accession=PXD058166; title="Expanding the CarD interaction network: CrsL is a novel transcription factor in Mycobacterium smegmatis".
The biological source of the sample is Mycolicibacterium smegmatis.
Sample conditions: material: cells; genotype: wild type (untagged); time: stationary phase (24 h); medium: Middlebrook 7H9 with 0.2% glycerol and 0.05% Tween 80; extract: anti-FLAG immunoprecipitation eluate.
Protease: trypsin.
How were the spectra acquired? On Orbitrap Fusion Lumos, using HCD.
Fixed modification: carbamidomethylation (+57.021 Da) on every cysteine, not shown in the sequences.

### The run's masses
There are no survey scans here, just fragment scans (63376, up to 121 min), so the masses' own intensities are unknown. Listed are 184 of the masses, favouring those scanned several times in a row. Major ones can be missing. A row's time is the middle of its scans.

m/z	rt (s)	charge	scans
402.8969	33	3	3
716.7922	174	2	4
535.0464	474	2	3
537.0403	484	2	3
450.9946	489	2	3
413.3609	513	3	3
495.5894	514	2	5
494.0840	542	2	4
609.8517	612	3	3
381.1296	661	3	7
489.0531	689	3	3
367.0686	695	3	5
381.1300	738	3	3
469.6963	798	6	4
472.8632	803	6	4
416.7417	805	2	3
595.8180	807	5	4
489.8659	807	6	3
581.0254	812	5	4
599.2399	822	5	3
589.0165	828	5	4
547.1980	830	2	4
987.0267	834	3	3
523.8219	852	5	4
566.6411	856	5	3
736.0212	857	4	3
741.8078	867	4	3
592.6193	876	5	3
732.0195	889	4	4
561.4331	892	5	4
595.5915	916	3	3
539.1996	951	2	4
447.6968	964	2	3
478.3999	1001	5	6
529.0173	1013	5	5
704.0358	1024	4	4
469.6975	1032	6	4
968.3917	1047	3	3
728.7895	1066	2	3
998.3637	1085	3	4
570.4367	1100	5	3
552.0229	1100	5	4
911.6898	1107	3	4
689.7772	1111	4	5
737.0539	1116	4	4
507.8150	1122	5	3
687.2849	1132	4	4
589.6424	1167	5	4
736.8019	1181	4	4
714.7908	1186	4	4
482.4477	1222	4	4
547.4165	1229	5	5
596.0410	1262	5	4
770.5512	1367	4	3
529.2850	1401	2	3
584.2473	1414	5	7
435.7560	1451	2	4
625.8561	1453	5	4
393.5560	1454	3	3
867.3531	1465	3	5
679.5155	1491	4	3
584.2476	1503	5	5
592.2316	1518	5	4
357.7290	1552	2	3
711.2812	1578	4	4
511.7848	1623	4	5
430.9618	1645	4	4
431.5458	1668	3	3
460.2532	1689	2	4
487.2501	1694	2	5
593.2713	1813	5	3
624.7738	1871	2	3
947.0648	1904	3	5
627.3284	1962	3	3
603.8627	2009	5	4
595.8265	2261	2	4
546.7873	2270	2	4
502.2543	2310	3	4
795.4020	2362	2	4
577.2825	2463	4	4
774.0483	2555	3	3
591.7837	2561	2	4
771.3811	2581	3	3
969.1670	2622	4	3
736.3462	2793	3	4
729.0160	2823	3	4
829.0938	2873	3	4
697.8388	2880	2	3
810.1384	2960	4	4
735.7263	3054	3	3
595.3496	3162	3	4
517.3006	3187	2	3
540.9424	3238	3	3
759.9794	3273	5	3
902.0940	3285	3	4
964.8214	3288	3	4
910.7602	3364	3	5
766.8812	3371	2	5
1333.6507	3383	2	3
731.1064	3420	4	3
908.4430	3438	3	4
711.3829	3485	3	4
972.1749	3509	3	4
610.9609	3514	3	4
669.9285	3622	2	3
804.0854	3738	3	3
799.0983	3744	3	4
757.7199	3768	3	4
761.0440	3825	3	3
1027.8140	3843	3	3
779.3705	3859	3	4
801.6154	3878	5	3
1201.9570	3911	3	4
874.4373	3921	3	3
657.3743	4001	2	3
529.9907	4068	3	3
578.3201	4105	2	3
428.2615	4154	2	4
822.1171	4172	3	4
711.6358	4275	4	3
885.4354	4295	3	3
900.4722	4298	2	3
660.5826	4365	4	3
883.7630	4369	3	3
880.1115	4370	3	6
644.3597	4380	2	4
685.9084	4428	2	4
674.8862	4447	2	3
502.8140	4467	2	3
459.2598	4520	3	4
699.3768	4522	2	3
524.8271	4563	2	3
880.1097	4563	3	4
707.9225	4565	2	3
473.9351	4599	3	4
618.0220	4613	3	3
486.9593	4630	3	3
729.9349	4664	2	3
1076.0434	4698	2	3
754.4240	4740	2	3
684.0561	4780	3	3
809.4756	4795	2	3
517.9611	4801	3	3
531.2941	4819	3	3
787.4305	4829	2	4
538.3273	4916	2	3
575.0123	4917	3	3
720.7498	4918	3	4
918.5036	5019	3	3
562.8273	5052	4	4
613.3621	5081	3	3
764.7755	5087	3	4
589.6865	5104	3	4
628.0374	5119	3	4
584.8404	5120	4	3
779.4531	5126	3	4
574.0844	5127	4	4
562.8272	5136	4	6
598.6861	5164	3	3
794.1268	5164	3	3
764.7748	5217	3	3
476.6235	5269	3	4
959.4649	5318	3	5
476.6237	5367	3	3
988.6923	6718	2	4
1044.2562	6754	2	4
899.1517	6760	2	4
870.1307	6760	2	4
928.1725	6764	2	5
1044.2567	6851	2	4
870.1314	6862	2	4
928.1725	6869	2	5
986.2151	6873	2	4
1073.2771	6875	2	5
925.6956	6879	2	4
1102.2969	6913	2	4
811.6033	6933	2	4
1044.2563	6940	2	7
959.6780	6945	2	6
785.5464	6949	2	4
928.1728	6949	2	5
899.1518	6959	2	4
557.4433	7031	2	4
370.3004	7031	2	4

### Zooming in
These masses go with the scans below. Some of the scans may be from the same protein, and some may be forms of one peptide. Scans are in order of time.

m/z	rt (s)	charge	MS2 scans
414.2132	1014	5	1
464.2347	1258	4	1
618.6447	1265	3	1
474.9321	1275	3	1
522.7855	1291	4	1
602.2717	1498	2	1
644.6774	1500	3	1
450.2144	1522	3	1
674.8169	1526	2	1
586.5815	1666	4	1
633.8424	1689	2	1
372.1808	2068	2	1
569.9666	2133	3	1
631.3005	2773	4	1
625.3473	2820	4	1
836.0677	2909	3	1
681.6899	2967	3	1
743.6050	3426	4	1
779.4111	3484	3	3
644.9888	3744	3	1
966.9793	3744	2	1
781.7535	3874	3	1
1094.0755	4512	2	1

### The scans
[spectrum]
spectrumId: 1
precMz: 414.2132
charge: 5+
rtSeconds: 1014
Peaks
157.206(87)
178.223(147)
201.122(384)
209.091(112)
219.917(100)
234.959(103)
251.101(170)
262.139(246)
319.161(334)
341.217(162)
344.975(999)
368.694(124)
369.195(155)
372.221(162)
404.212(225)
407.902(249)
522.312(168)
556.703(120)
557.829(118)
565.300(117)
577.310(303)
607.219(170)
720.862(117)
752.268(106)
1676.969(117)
Proposed peptides:
- GRTGGHAVAVPEDDKGLMTR	0.60
Interpreted peaks:
* 577.310 = y5
* 319.161 = b7^2
* 368.694 = b8^2
* 404.212 = b9^2

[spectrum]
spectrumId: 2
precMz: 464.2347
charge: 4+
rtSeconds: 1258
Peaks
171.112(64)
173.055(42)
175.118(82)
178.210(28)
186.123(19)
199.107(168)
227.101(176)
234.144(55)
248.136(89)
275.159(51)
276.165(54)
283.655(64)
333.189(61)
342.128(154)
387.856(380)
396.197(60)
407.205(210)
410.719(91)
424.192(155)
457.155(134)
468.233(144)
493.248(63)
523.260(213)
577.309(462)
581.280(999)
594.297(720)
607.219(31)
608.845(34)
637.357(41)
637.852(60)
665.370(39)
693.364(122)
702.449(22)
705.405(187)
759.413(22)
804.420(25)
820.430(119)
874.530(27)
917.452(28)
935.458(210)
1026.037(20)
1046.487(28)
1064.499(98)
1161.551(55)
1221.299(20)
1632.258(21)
Proposed peptides:
- TGGHAVAVPEDDKGLMTR	0.99
Interpreted peaks:
* 175.118 = y1
* 276.165 = y2
* 407.205 = y3
* 577.309 = y5
* 705.405 = y6
* 820.430 = y7
* 410.719 = y7^2
* 935.458 = y8
* 468.233 = y8^2
* 1064.499 = y9
* 1161.551 = y10
* 581.280 = y10^2
* 387.856 = y10^3
* 424.192 = b5
* 523.260 = b6
* 594.297 = b7
* 693.364 = b8
* 917.452 = y8-H2O
* 1046.487 = y9-H2O
* 396.197 = a5
* 665.370 = a8
* 171.112 = internal-AV
* 186.123 = internal-KG
* 199.107 = internal-PE-CO
* 227.101 = internal-PE
* 342.128 = internal-PED
* 457.155 = internal-PEDD

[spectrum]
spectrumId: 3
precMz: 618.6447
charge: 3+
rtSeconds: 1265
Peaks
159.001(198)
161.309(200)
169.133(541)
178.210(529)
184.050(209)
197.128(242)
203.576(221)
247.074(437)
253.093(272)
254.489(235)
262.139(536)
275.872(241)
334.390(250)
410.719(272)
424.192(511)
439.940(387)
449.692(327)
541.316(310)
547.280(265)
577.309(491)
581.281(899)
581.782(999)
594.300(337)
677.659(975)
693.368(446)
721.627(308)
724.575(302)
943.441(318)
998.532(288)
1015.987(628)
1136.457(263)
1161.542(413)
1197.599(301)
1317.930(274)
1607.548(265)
The same neutral mass as scan 2, at another charge and at about the same time. The peaks in common include scan 2's b5, b7, b8, y5, y7^2, y10 and y10^2.
Proposed peptides:
- TGGHAVAVPEDDKGLMTR	0.90
Interpreted peaks:
* 577.309 = y5
* 410.719 = y7^2
* 1161.542 = y10
* 581.281 = y10^2
* 424.192 = b5
* 262.139 = b6^2
* 594.300 = b7
* 693.368 = b8
* 581.782 = y10^2 13C

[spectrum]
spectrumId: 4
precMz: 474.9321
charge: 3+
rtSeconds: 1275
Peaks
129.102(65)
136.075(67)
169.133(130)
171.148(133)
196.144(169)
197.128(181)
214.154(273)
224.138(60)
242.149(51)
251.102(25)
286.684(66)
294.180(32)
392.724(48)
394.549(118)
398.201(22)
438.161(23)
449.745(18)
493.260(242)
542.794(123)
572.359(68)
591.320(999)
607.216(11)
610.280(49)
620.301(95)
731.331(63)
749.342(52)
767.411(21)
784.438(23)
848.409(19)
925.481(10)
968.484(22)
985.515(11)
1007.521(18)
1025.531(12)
Proposed peptides:
- QIPVSNPDLAGRR	0.99
Interpreted peaks:
* 572.359 = y5
* 286.684 = y5^2
* 784.438 = y7
* 392.724 = y7^2
* 449.745 = y8^2
* 985.515 = y9
* 493.260 = y9^2
* 542.794 = y10^2
* 591.320 = y11^2
* 394.549 = y11^3
* 242.149 = b2
* 767.411 = y7-NH3
* 968.484 = y9-NH3
* 224.138 = b2-H2O
* 214.154 = a2
* 169.133 = internal-PV-CO
* 197.128 = internal-PV
* 398.201 = internal-PVSN
* 610.280 = internal-PVSNPD

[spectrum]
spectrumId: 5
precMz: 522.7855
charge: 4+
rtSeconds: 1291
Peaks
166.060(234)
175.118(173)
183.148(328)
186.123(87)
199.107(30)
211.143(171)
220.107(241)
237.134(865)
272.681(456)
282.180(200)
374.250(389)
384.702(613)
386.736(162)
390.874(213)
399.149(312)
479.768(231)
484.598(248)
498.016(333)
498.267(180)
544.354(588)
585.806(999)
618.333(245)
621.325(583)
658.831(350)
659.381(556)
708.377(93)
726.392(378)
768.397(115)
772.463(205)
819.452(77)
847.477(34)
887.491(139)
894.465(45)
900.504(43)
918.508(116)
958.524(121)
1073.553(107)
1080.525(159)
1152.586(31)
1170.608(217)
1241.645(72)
Proposed peptides:
- VHSQGKPIAPDADLDGLAKR	0.99
Interpreted peaks:
* 175.118 = y1
* 374.250 = y3
* 544.354 = y5
* 272.681 = y5^2
* 659.381 = y6
* 772.463 = y7
* 386.736 = y7^2
* 887.491 = y8
* 958.524 = y9
* 479.768 = y9^2
* 1073.553 = y10
* 1170.608 = y11
* 585.806 = y11^2
* 390.874 = y11^3
* 1241.645 = y12
* 621.325 = y12^2
* 726.392 = y14^2
* 484.598 = y14^3
* 498.016 = y19^4
* 237.134 = b2
* 847.477 = b8
* 918.508 = b9
* 658.831 = b13^2
* 1152.586 = y11-H2O
* 900.504 = b9-H2O
* 183.148 = internal-PI-CO
* 186.123 = internal-GK
* 211.143 = internal-PI
* 282.180 = internal-PIA
* 399.149 = internal-PDAD
* 498.267 = y19^4 13C

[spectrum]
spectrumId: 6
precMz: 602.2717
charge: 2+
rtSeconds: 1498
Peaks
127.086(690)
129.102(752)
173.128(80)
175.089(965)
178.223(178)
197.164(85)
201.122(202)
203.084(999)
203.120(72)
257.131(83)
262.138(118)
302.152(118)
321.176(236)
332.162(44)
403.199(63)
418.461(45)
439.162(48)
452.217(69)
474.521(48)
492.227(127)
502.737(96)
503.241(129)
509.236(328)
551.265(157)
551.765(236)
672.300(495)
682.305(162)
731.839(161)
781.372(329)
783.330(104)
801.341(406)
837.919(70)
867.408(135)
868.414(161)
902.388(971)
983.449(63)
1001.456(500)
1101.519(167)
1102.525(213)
Proposed peptides:
- AMVTEYGMSSK	0.99
Interpreted peaks:
* 321.176 = y3
* 452.217 = y4
* 509.236 = y5
* 672.300 = y6
* 801.341 = y7
* 902.388 = y8
* 1001.456 = y9
* 203.084 = b2
* 302.152 = b3
* 403.199 = b4
* 129.102 = y1-H2O
* 783.330 = y7-H2O
* 983.449 = y9-H2O
* 492.227 = y9-H2O^2
* 175.089 = a2
* 173.128 = internal-VT-CO
* 201.122 = internal-VT
* 332.162 = internal-MVT
* 439.162 = internal-YGMS

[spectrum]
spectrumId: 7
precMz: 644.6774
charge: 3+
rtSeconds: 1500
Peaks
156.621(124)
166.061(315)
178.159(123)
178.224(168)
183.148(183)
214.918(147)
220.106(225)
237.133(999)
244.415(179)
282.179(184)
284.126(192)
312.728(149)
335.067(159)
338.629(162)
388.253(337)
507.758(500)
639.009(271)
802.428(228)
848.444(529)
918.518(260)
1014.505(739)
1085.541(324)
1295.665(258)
Compared with scan 5, the neutral mass is about 156.10 Da lighter. Shared peaks include that scan's b2 and b9. Moved by the same mass, divided by the ion's charge: that scan's y5 to 388.253 (y4 here), y9 to 802.428 (y8 here), y11 to 1014.505 (y10 here), y11^2 to 507.758 (y10^2 here), y12 to 1085.541 (y11 here).
Proposed peptides:
- VHSQGKPIAPDADLDGLAK	0.90
Interpreted peaks:
* 388.253 = y4
* 802.428 = y8
* 1014.505 = y10
* 507.758 = y10^2
* 1085.541 = y11
* 1295.665 = y13
* 848.444 = y17^2
* 237.133 = b2
* 918.518 = b9
* 282.179 = internal-PIA

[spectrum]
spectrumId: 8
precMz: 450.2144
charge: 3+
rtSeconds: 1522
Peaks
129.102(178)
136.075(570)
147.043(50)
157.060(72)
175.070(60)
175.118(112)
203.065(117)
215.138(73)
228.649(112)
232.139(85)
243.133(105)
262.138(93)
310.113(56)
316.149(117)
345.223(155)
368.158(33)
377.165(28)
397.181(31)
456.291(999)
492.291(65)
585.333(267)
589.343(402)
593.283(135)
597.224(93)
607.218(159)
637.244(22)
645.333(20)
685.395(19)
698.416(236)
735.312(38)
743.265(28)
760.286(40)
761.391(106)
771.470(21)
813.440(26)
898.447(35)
Proposed peptides:
- YGTEHGDPFLGR	0.99
Interpreted peaks:
* 175.118 = y1
* 232.139 = y2
* 345.223 = y3
* 492.291 = y4
* 589.343 = y5
* 761.391 = y7
* 898.447 = y8
* 593.283 = y11^2
* 760.286 = b7
* 310.113 = internal-HGD
* 136.075 = Imm-Y

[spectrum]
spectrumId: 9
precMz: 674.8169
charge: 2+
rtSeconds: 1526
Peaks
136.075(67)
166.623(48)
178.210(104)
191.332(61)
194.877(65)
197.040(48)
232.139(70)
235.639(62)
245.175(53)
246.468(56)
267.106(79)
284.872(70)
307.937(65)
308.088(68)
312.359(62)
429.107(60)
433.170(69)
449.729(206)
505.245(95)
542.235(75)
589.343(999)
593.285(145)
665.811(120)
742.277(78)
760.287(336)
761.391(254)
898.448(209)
Same neutral mass as scan 8, at another charge and at about the same time. The peaks in common include that scan's b7, y2, y5, y7, y8 and y11^2.
Proposed peptides:
- YGTEHGDPFLGR	0.90
Interpreted peaks:
* 232.139 = y2
* 589.343 = y5
* 761.391 = y7
* 898.448 = y8
* 449.729 = y8^2
* 593.285 = y11^2
* 760.287 = b7
* 505.245 = y9-H2O^2
* 433.170 = b4-H2O
* 742.277 = b7-H2O
* 665.811 = precursor-H2O^2
* 267.106 = internal-EH
* 136.075 = Imm-Y

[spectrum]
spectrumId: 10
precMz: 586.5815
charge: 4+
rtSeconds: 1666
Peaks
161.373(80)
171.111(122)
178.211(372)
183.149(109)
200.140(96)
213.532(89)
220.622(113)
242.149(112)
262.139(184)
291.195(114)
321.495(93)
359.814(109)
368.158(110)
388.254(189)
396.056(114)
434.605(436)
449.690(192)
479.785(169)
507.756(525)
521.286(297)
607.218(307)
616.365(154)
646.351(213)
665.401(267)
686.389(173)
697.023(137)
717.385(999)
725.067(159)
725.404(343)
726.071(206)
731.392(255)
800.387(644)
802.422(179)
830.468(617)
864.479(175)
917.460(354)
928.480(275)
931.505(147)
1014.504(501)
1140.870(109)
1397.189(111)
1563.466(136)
Compared with scan 7, this peptide measures about 411.29 Da heavier. The peaks in common include that scan's y4, y8, y10 and y10^2.
Proposed peptides:
- AVLKVHSQGKPIAPDADLDGLAK	0.90
Interpreted peaks:
* 388.254 = y4
* 616.365 = y6
* 731.392 = y7
* 802.422 = y8
* 917.460 = y9
* 1014.504 = y10
* 507.756 = y10^2
* 725.067 = y21^3
* 171.111 = b2
* 665.401 = b13^2
* 864.479 = b17^2
* 200.140 = y2-H2O
* 242.149 = internal-GLA
* 725.404 = y21^3 13C
Apparently also in the isolation window: ETDRNALKIAETQLR, charge 3, m/z 586.66; its peaks: y5 646.351, y6 717.385, b7 800.387, y7 830.468, b8 928.480

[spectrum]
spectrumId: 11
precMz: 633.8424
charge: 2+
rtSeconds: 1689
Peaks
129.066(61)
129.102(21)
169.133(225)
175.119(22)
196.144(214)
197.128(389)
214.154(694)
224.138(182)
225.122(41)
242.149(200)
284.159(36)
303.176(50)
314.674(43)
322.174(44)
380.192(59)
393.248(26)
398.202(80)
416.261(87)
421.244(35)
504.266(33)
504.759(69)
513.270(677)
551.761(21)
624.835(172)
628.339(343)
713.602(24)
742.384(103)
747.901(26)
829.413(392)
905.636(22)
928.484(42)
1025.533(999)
Relative to scan 4, this peptide measures about 156.10 Da lighter. The peaks in common include scan 4's b2. Shifted by that mass, divided by the ion's charge: scan 4's y5 to 416.261 (y4 here), y7 to 628.339 (y6 here), y7^2 to 314.674 (y6^2 here), y9 to 829.413 (y8 here), y11^2 to 513.270 (y10^2 here).
Proposed peptides:
- QIPVSNPDLAGR	0.99
Interpreted peaks:
* 175.119 = y1
* 303.176 = y3
* 416.261 = y4
* 628.339 = y6
* 314.674 = y6^2
* 742.384 = y7
* 829.413 = y8
* 928.484 = y9
* 1025.533 = y10
* 513.270 = y10^2
* 242.149 = b2
* 504.266 = y10-H2O^2
* 504.759 = y10-NH3^2
* 224.138 = b2-H2O
* 225.122 = b2-NH3
* 322.174 = b3-NH3
* 421.244 = b4-NH3
* 214.154 = a2
* 624.835 = precursor-H2O^2
* 129.066 = internal-AG
* 169.133 = internal-PV-CO
* 197.128 = internal-PV
* 284.159 = internal-PVS
* 398.202 = internal-PVSN

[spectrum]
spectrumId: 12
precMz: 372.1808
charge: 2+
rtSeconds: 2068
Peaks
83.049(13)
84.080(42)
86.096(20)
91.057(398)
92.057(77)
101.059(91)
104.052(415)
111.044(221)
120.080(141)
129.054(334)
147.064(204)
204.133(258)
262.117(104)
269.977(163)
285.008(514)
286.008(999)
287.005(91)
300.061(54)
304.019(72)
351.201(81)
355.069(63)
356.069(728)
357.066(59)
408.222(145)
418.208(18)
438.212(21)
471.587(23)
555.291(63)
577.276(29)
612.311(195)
Proposed peptides:
- MGFGFGK	0.99
Interpreted peaks:
* 204.133 = y2
* 351.201 = y3
* 408.222 = y4
* 555.291 = y5
* 612.311 = y6
* 262.117 = internal-GFG
* 84.080 = Imm-K-NH3
* 104.052 = Imm-M
* 120.080 = Imm-F

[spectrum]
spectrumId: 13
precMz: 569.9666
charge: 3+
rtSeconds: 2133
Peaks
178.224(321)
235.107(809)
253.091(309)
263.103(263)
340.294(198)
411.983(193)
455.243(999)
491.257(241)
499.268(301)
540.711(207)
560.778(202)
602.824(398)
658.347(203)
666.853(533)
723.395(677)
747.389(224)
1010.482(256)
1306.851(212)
Proposed peptides:
- DFLQNPSRYQALGAK	0.60
Interpreted peaks:
* 602.824 = y11^2
* 666.853 = y12^2
* 723.395 = y13^2
* 263.103 = b2
* 658.347 = y12-NH3^2
* 235.107 = a2

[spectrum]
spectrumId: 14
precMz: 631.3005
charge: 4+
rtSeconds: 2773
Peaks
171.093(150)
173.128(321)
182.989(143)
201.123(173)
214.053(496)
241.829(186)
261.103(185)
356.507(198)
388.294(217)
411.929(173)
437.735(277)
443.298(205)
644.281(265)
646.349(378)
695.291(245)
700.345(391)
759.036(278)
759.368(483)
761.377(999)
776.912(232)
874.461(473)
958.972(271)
Proposed peptides:
- TM(+15.99)GTQADYSHEVAQIIDDEVRK	0.60
Interpreted peaks:
* 646.349 = y5
* 761.377 = y6
* 874.461 = y7
* 437.735 = y7^2
* 958.972 = y16^2
* 695.291 = b13-H2O^2

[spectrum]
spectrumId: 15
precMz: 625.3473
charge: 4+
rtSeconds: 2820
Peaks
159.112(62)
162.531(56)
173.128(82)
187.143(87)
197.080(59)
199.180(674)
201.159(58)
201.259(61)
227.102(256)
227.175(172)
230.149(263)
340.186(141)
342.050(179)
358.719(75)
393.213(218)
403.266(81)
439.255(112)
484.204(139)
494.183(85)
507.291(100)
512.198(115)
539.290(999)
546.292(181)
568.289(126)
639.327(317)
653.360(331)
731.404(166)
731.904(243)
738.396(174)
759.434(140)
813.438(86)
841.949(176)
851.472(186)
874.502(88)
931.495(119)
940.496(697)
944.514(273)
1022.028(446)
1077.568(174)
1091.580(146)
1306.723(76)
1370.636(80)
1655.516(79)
Proposed peptides:
- IITKYPTGYGVTLFNALQDKGAK	0.99
Interpreted peaks:
* 403.266 = y4
* 759.434 = y7
* 944.514 = y9
* 1091.580 = y10
* 546.292 = y10^2
* 653.360 = y12^2
* 731.404 = y14^2
* 940.496 = y18^2
* 1022.028 = y19^2
* 227.175 = b2
* 358.719 = b6^2
* 874.502 = b8
* 813.438 = y8-NH3
* 931.495 = y18-H2O^2
* 1077.568 = b10-NH3
* 199.180 = a2
* 230.149 = internal-TK
* 393.213 = internal-TKY
* 731.904 = y14^2 13C

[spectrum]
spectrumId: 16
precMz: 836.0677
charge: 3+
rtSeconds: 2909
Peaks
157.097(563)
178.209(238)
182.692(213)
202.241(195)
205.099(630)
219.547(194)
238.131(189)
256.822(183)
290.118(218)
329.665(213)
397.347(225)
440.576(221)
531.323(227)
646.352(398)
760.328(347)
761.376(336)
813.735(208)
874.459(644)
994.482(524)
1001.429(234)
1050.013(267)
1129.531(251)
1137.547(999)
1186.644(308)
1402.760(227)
Proposed peptides:
- TMGTQADYSHEVAQIIDDEVRK	0.90
Interpreted peaks:
* 531.323 = y4
* 646.352 = y5
* 761.376 = y6
* 874.459 = y7
* 1186.644 = y10
* 994.482 = y17^2
* 1137.547 = y20^2
* 290.118 = b3
* 760.328 = b14^2
* 1050.013 = y18-NH3^2
* 205.099 = a2

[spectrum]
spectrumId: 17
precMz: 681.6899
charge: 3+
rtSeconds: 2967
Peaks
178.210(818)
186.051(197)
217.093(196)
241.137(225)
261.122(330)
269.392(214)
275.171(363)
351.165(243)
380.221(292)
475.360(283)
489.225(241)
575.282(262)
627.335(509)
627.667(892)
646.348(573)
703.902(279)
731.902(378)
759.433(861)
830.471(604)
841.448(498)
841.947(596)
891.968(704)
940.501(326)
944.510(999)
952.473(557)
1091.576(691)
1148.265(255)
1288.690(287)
Against scan 15, this peptide measures about 455.31 Da lighter. The peaks in common include that scan's y7, y9, y10 and y18^2.
Proposed peptides:
- YPTGYGVTLFNALQDKGAK	0.99
Interpreted peaks:
* 275.171 = y3
* 646.348 = y6
* 759.433 = y7
* 380.221 = y7^2
* 830.471 = y8
* 944.510 = y9
* 1091.576 = y10
* 841.448 = y16^2
* 891.968 = y17^2
* 940.501 = y18^2
* 627.335 = y18^3
* 261.122 = b2
* 952.473 = b9
* 1288.690 = y12-NH3
* 575.282 = internal-PTGYGV
* 627.667 = y18^3 13C
* 841.947 = y16^2 13C

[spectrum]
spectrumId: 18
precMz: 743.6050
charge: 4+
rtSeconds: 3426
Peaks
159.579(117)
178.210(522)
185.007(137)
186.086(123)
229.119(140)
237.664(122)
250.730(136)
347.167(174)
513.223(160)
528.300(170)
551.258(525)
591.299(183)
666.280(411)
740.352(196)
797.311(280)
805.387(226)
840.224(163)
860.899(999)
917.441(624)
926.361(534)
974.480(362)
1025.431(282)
Proposed peptides:
- GAGLGGGHDEREQTLNQLLVEMDGFGDR	0.90
Interpreted peaks:
* 347.167 = y3
* 551.258 = y5
* 666.280 = y6
* 797.311 = y7
* 926.361 = y8
* 1025.431 = y9
* 513.223 = y9^2
* 186.086 = b3
* 860.899 = b17^2
* 917.441 = b18^2
* 229.119 = internal-VE

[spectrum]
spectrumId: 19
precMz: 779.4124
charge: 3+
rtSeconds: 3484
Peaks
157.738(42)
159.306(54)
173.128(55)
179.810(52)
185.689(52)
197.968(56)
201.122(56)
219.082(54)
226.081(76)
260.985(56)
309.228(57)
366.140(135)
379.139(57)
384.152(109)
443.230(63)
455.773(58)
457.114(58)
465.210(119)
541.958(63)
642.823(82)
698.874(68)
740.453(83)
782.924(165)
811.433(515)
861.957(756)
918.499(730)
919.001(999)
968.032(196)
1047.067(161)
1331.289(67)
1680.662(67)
Proposed peptides:
- ENGTVITGPALEEAVDRVVGGPR	0.90
Interpreted peaks:
* 740.453 = y7
* 698.874 = y13^2
* 782.924 = y15^2
* 811.433 = y16^2
* 861.957 = y17^2
* 918.499 = y18^2
* 968.032 = y19^2
* 1047.067 = y21^2
* 226.081 = b2-H2O
* 384.152 = b4-H2O
* 173.128 = internal-TV-CO
* 201.122 = internal-TV
* 919.001 = y18^2 13C

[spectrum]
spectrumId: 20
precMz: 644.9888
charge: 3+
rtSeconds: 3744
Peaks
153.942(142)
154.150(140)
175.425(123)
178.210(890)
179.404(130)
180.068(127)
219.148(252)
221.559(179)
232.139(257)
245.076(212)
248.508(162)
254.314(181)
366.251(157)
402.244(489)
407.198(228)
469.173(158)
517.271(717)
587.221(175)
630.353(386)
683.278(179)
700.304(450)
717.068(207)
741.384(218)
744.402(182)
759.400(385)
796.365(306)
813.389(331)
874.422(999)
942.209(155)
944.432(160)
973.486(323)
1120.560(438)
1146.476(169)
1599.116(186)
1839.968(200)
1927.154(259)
Proposed peptides:
- QNSPCIIFVDEIDAVGR	0.99
Interpreted peaks:
* 232.139 = y2
* 402.244 = y4
* 517.271 = y5
* 630.353 = y6
* 759.400 = y7
* 874.422 = y8
* 973.486 = y9
* 1120.560 = y10
* 587.221 = b5
* 700.304 = b6
* 813.389 = b7
* 741.384 = y7-H2O
* 683.278 = b6-NH3
* 796.365 = b7-NH3
* 245.076 = internal-DE

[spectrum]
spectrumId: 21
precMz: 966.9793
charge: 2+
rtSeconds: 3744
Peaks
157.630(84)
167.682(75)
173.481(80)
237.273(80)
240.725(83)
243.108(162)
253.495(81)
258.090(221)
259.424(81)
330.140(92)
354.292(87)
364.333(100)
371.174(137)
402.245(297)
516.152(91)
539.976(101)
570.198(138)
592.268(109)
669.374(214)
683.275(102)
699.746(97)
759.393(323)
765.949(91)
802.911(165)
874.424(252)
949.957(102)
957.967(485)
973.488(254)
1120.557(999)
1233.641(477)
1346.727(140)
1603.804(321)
Same neutral mass as scan 20, in a different charge state and at about the same time. Shared peaks include that scan's y4, y7, y8, y9 and y10.
Proposed peptides:
- QNSPCIIFVDEIDAVGR	0.99
Interpreted peaks:
* 402.245 = y4
* 759.393 = y7
* 874.424 = y8
* 973.488 = y9
* 1120.557 = y10
* 1233.641 = y11
* 1346.727 = y12
* 1603.804 = y14
* 243.108 = b2
* 330.140 = b3
* 570.198 = b5-NH3
* 683.275 = b6-NH3
* 957.967 = precursor-H2O^2
* 258.090 = internal-PC
* 371.174 = internal-PCI

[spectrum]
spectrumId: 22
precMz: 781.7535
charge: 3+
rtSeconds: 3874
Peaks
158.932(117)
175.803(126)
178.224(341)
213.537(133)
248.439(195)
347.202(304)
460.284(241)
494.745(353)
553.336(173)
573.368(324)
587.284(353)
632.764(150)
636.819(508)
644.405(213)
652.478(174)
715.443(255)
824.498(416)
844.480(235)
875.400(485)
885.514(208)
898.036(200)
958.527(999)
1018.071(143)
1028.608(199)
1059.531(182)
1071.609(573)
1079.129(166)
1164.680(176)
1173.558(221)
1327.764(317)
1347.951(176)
Proposed peptides:
- RTVGMSGADLANVINEAALLTAR	0.99
Interpreted peaks:
* 347.202 = y3
* 460.284 = y4
* 573.368 = y5
* 644.405 = y6
* 715.443 = y7
* 844.480 = y8
* 958.527 = y9
* 1071.609 = y10
* 875.400 = b9
* 494.745 = b10^2
* 1173.558 = b12
* 587.284 = b12^2
* 636.819 = b13^2

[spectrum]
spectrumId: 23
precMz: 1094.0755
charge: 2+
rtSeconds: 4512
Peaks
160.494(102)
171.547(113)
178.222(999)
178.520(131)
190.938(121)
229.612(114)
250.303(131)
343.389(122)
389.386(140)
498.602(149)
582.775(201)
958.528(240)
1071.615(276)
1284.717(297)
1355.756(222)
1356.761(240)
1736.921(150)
Proposed peptides:
- TVGMSGADLANVINEAALLTAR	0.60
Interpreted peaks:
* 958.528 = y9
* 1071.615 = y10
* 1284.717 = y12
* 1355.756 = y13
* 1356.761 = y13 13C

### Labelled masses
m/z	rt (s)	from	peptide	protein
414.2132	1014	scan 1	GRTGGHAVAVPEDDKGLMTR (uncertain)	ftsH, if the peptide is right
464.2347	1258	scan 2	TGGHAVAVPEDDKGLMTR	ftsH
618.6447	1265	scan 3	TGGHAVAVPEDDKGLMTR	ftsH
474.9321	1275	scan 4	QIPVSNPDLAGRR	ftsH
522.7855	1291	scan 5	VHSQGKPIAPDADLDGLAKR	ftsH
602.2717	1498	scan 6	AMVTEYGMSSK	ftsH
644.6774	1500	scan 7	VHSQGKPIAPDADLDGLAK	ftsH
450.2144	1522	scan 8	YGTEHGDPFLGR	ftsH
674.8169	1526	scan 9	YGTEHGDPFLGR	ftsH
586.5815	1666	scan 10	AVLKVHSQGKPIAPDADLDGLAK	ftsH
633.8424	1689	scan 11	QIPVSNPDLAGR	ftsH
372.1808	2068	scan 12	MGFGFGK	ftsH
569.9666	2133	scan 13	DFLQNPSRYQALGAK (uncertain)	ftsH, if the peptide is right
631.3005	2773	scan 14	TM(+15.99)GTQADYSHEVAQIIDDEVRK (uncertain)	ftsH, if the peptide is right
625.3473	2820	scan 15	IITKYPTGYGVTLFNALQDKGAK	ftsH
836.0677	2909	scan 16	TMGTQADYSHEVAQIIDDEVRK	ftsH
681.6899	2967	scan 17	YPTGYGVTLFNALQDKGAK	ftsH
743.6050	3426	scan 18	GAGLGGGHDEREQTLNQLLVEMDGFGDR	ftsH
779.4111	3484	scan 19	ENGTVITGPALEEAVDRVVGGPR	ftsH
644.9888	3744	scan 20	QNSPCIIFVDEIDAVGR	ftsH
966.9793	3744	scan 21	QNSPCIIFVDEIDAVGR	ftsH
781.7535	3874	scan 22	RTVGMSGADLANVINEAALLTAR	ftsH
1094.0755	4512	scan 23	TVGMSGADLANVINEAALLTAR (uncertain)	ftsH, if the peptide is right

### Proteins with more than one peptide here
- Scans 2, 3, 4, 5, 6, 7, 8, 9, 10, 11, 12, 15, 16, 17, 18, 19, 20, 21 and 22: 16 peptides of ATP-dependent zinc metalloprotease FtsH (ftsH, I7GG40). These scans cover residues 79-101, 141-147, 253-269, 272-299, 327-408, 453-470, 511-521 and 527-560 of its 770 residues. Scans 1, 13, 14 and 23 may belong here too.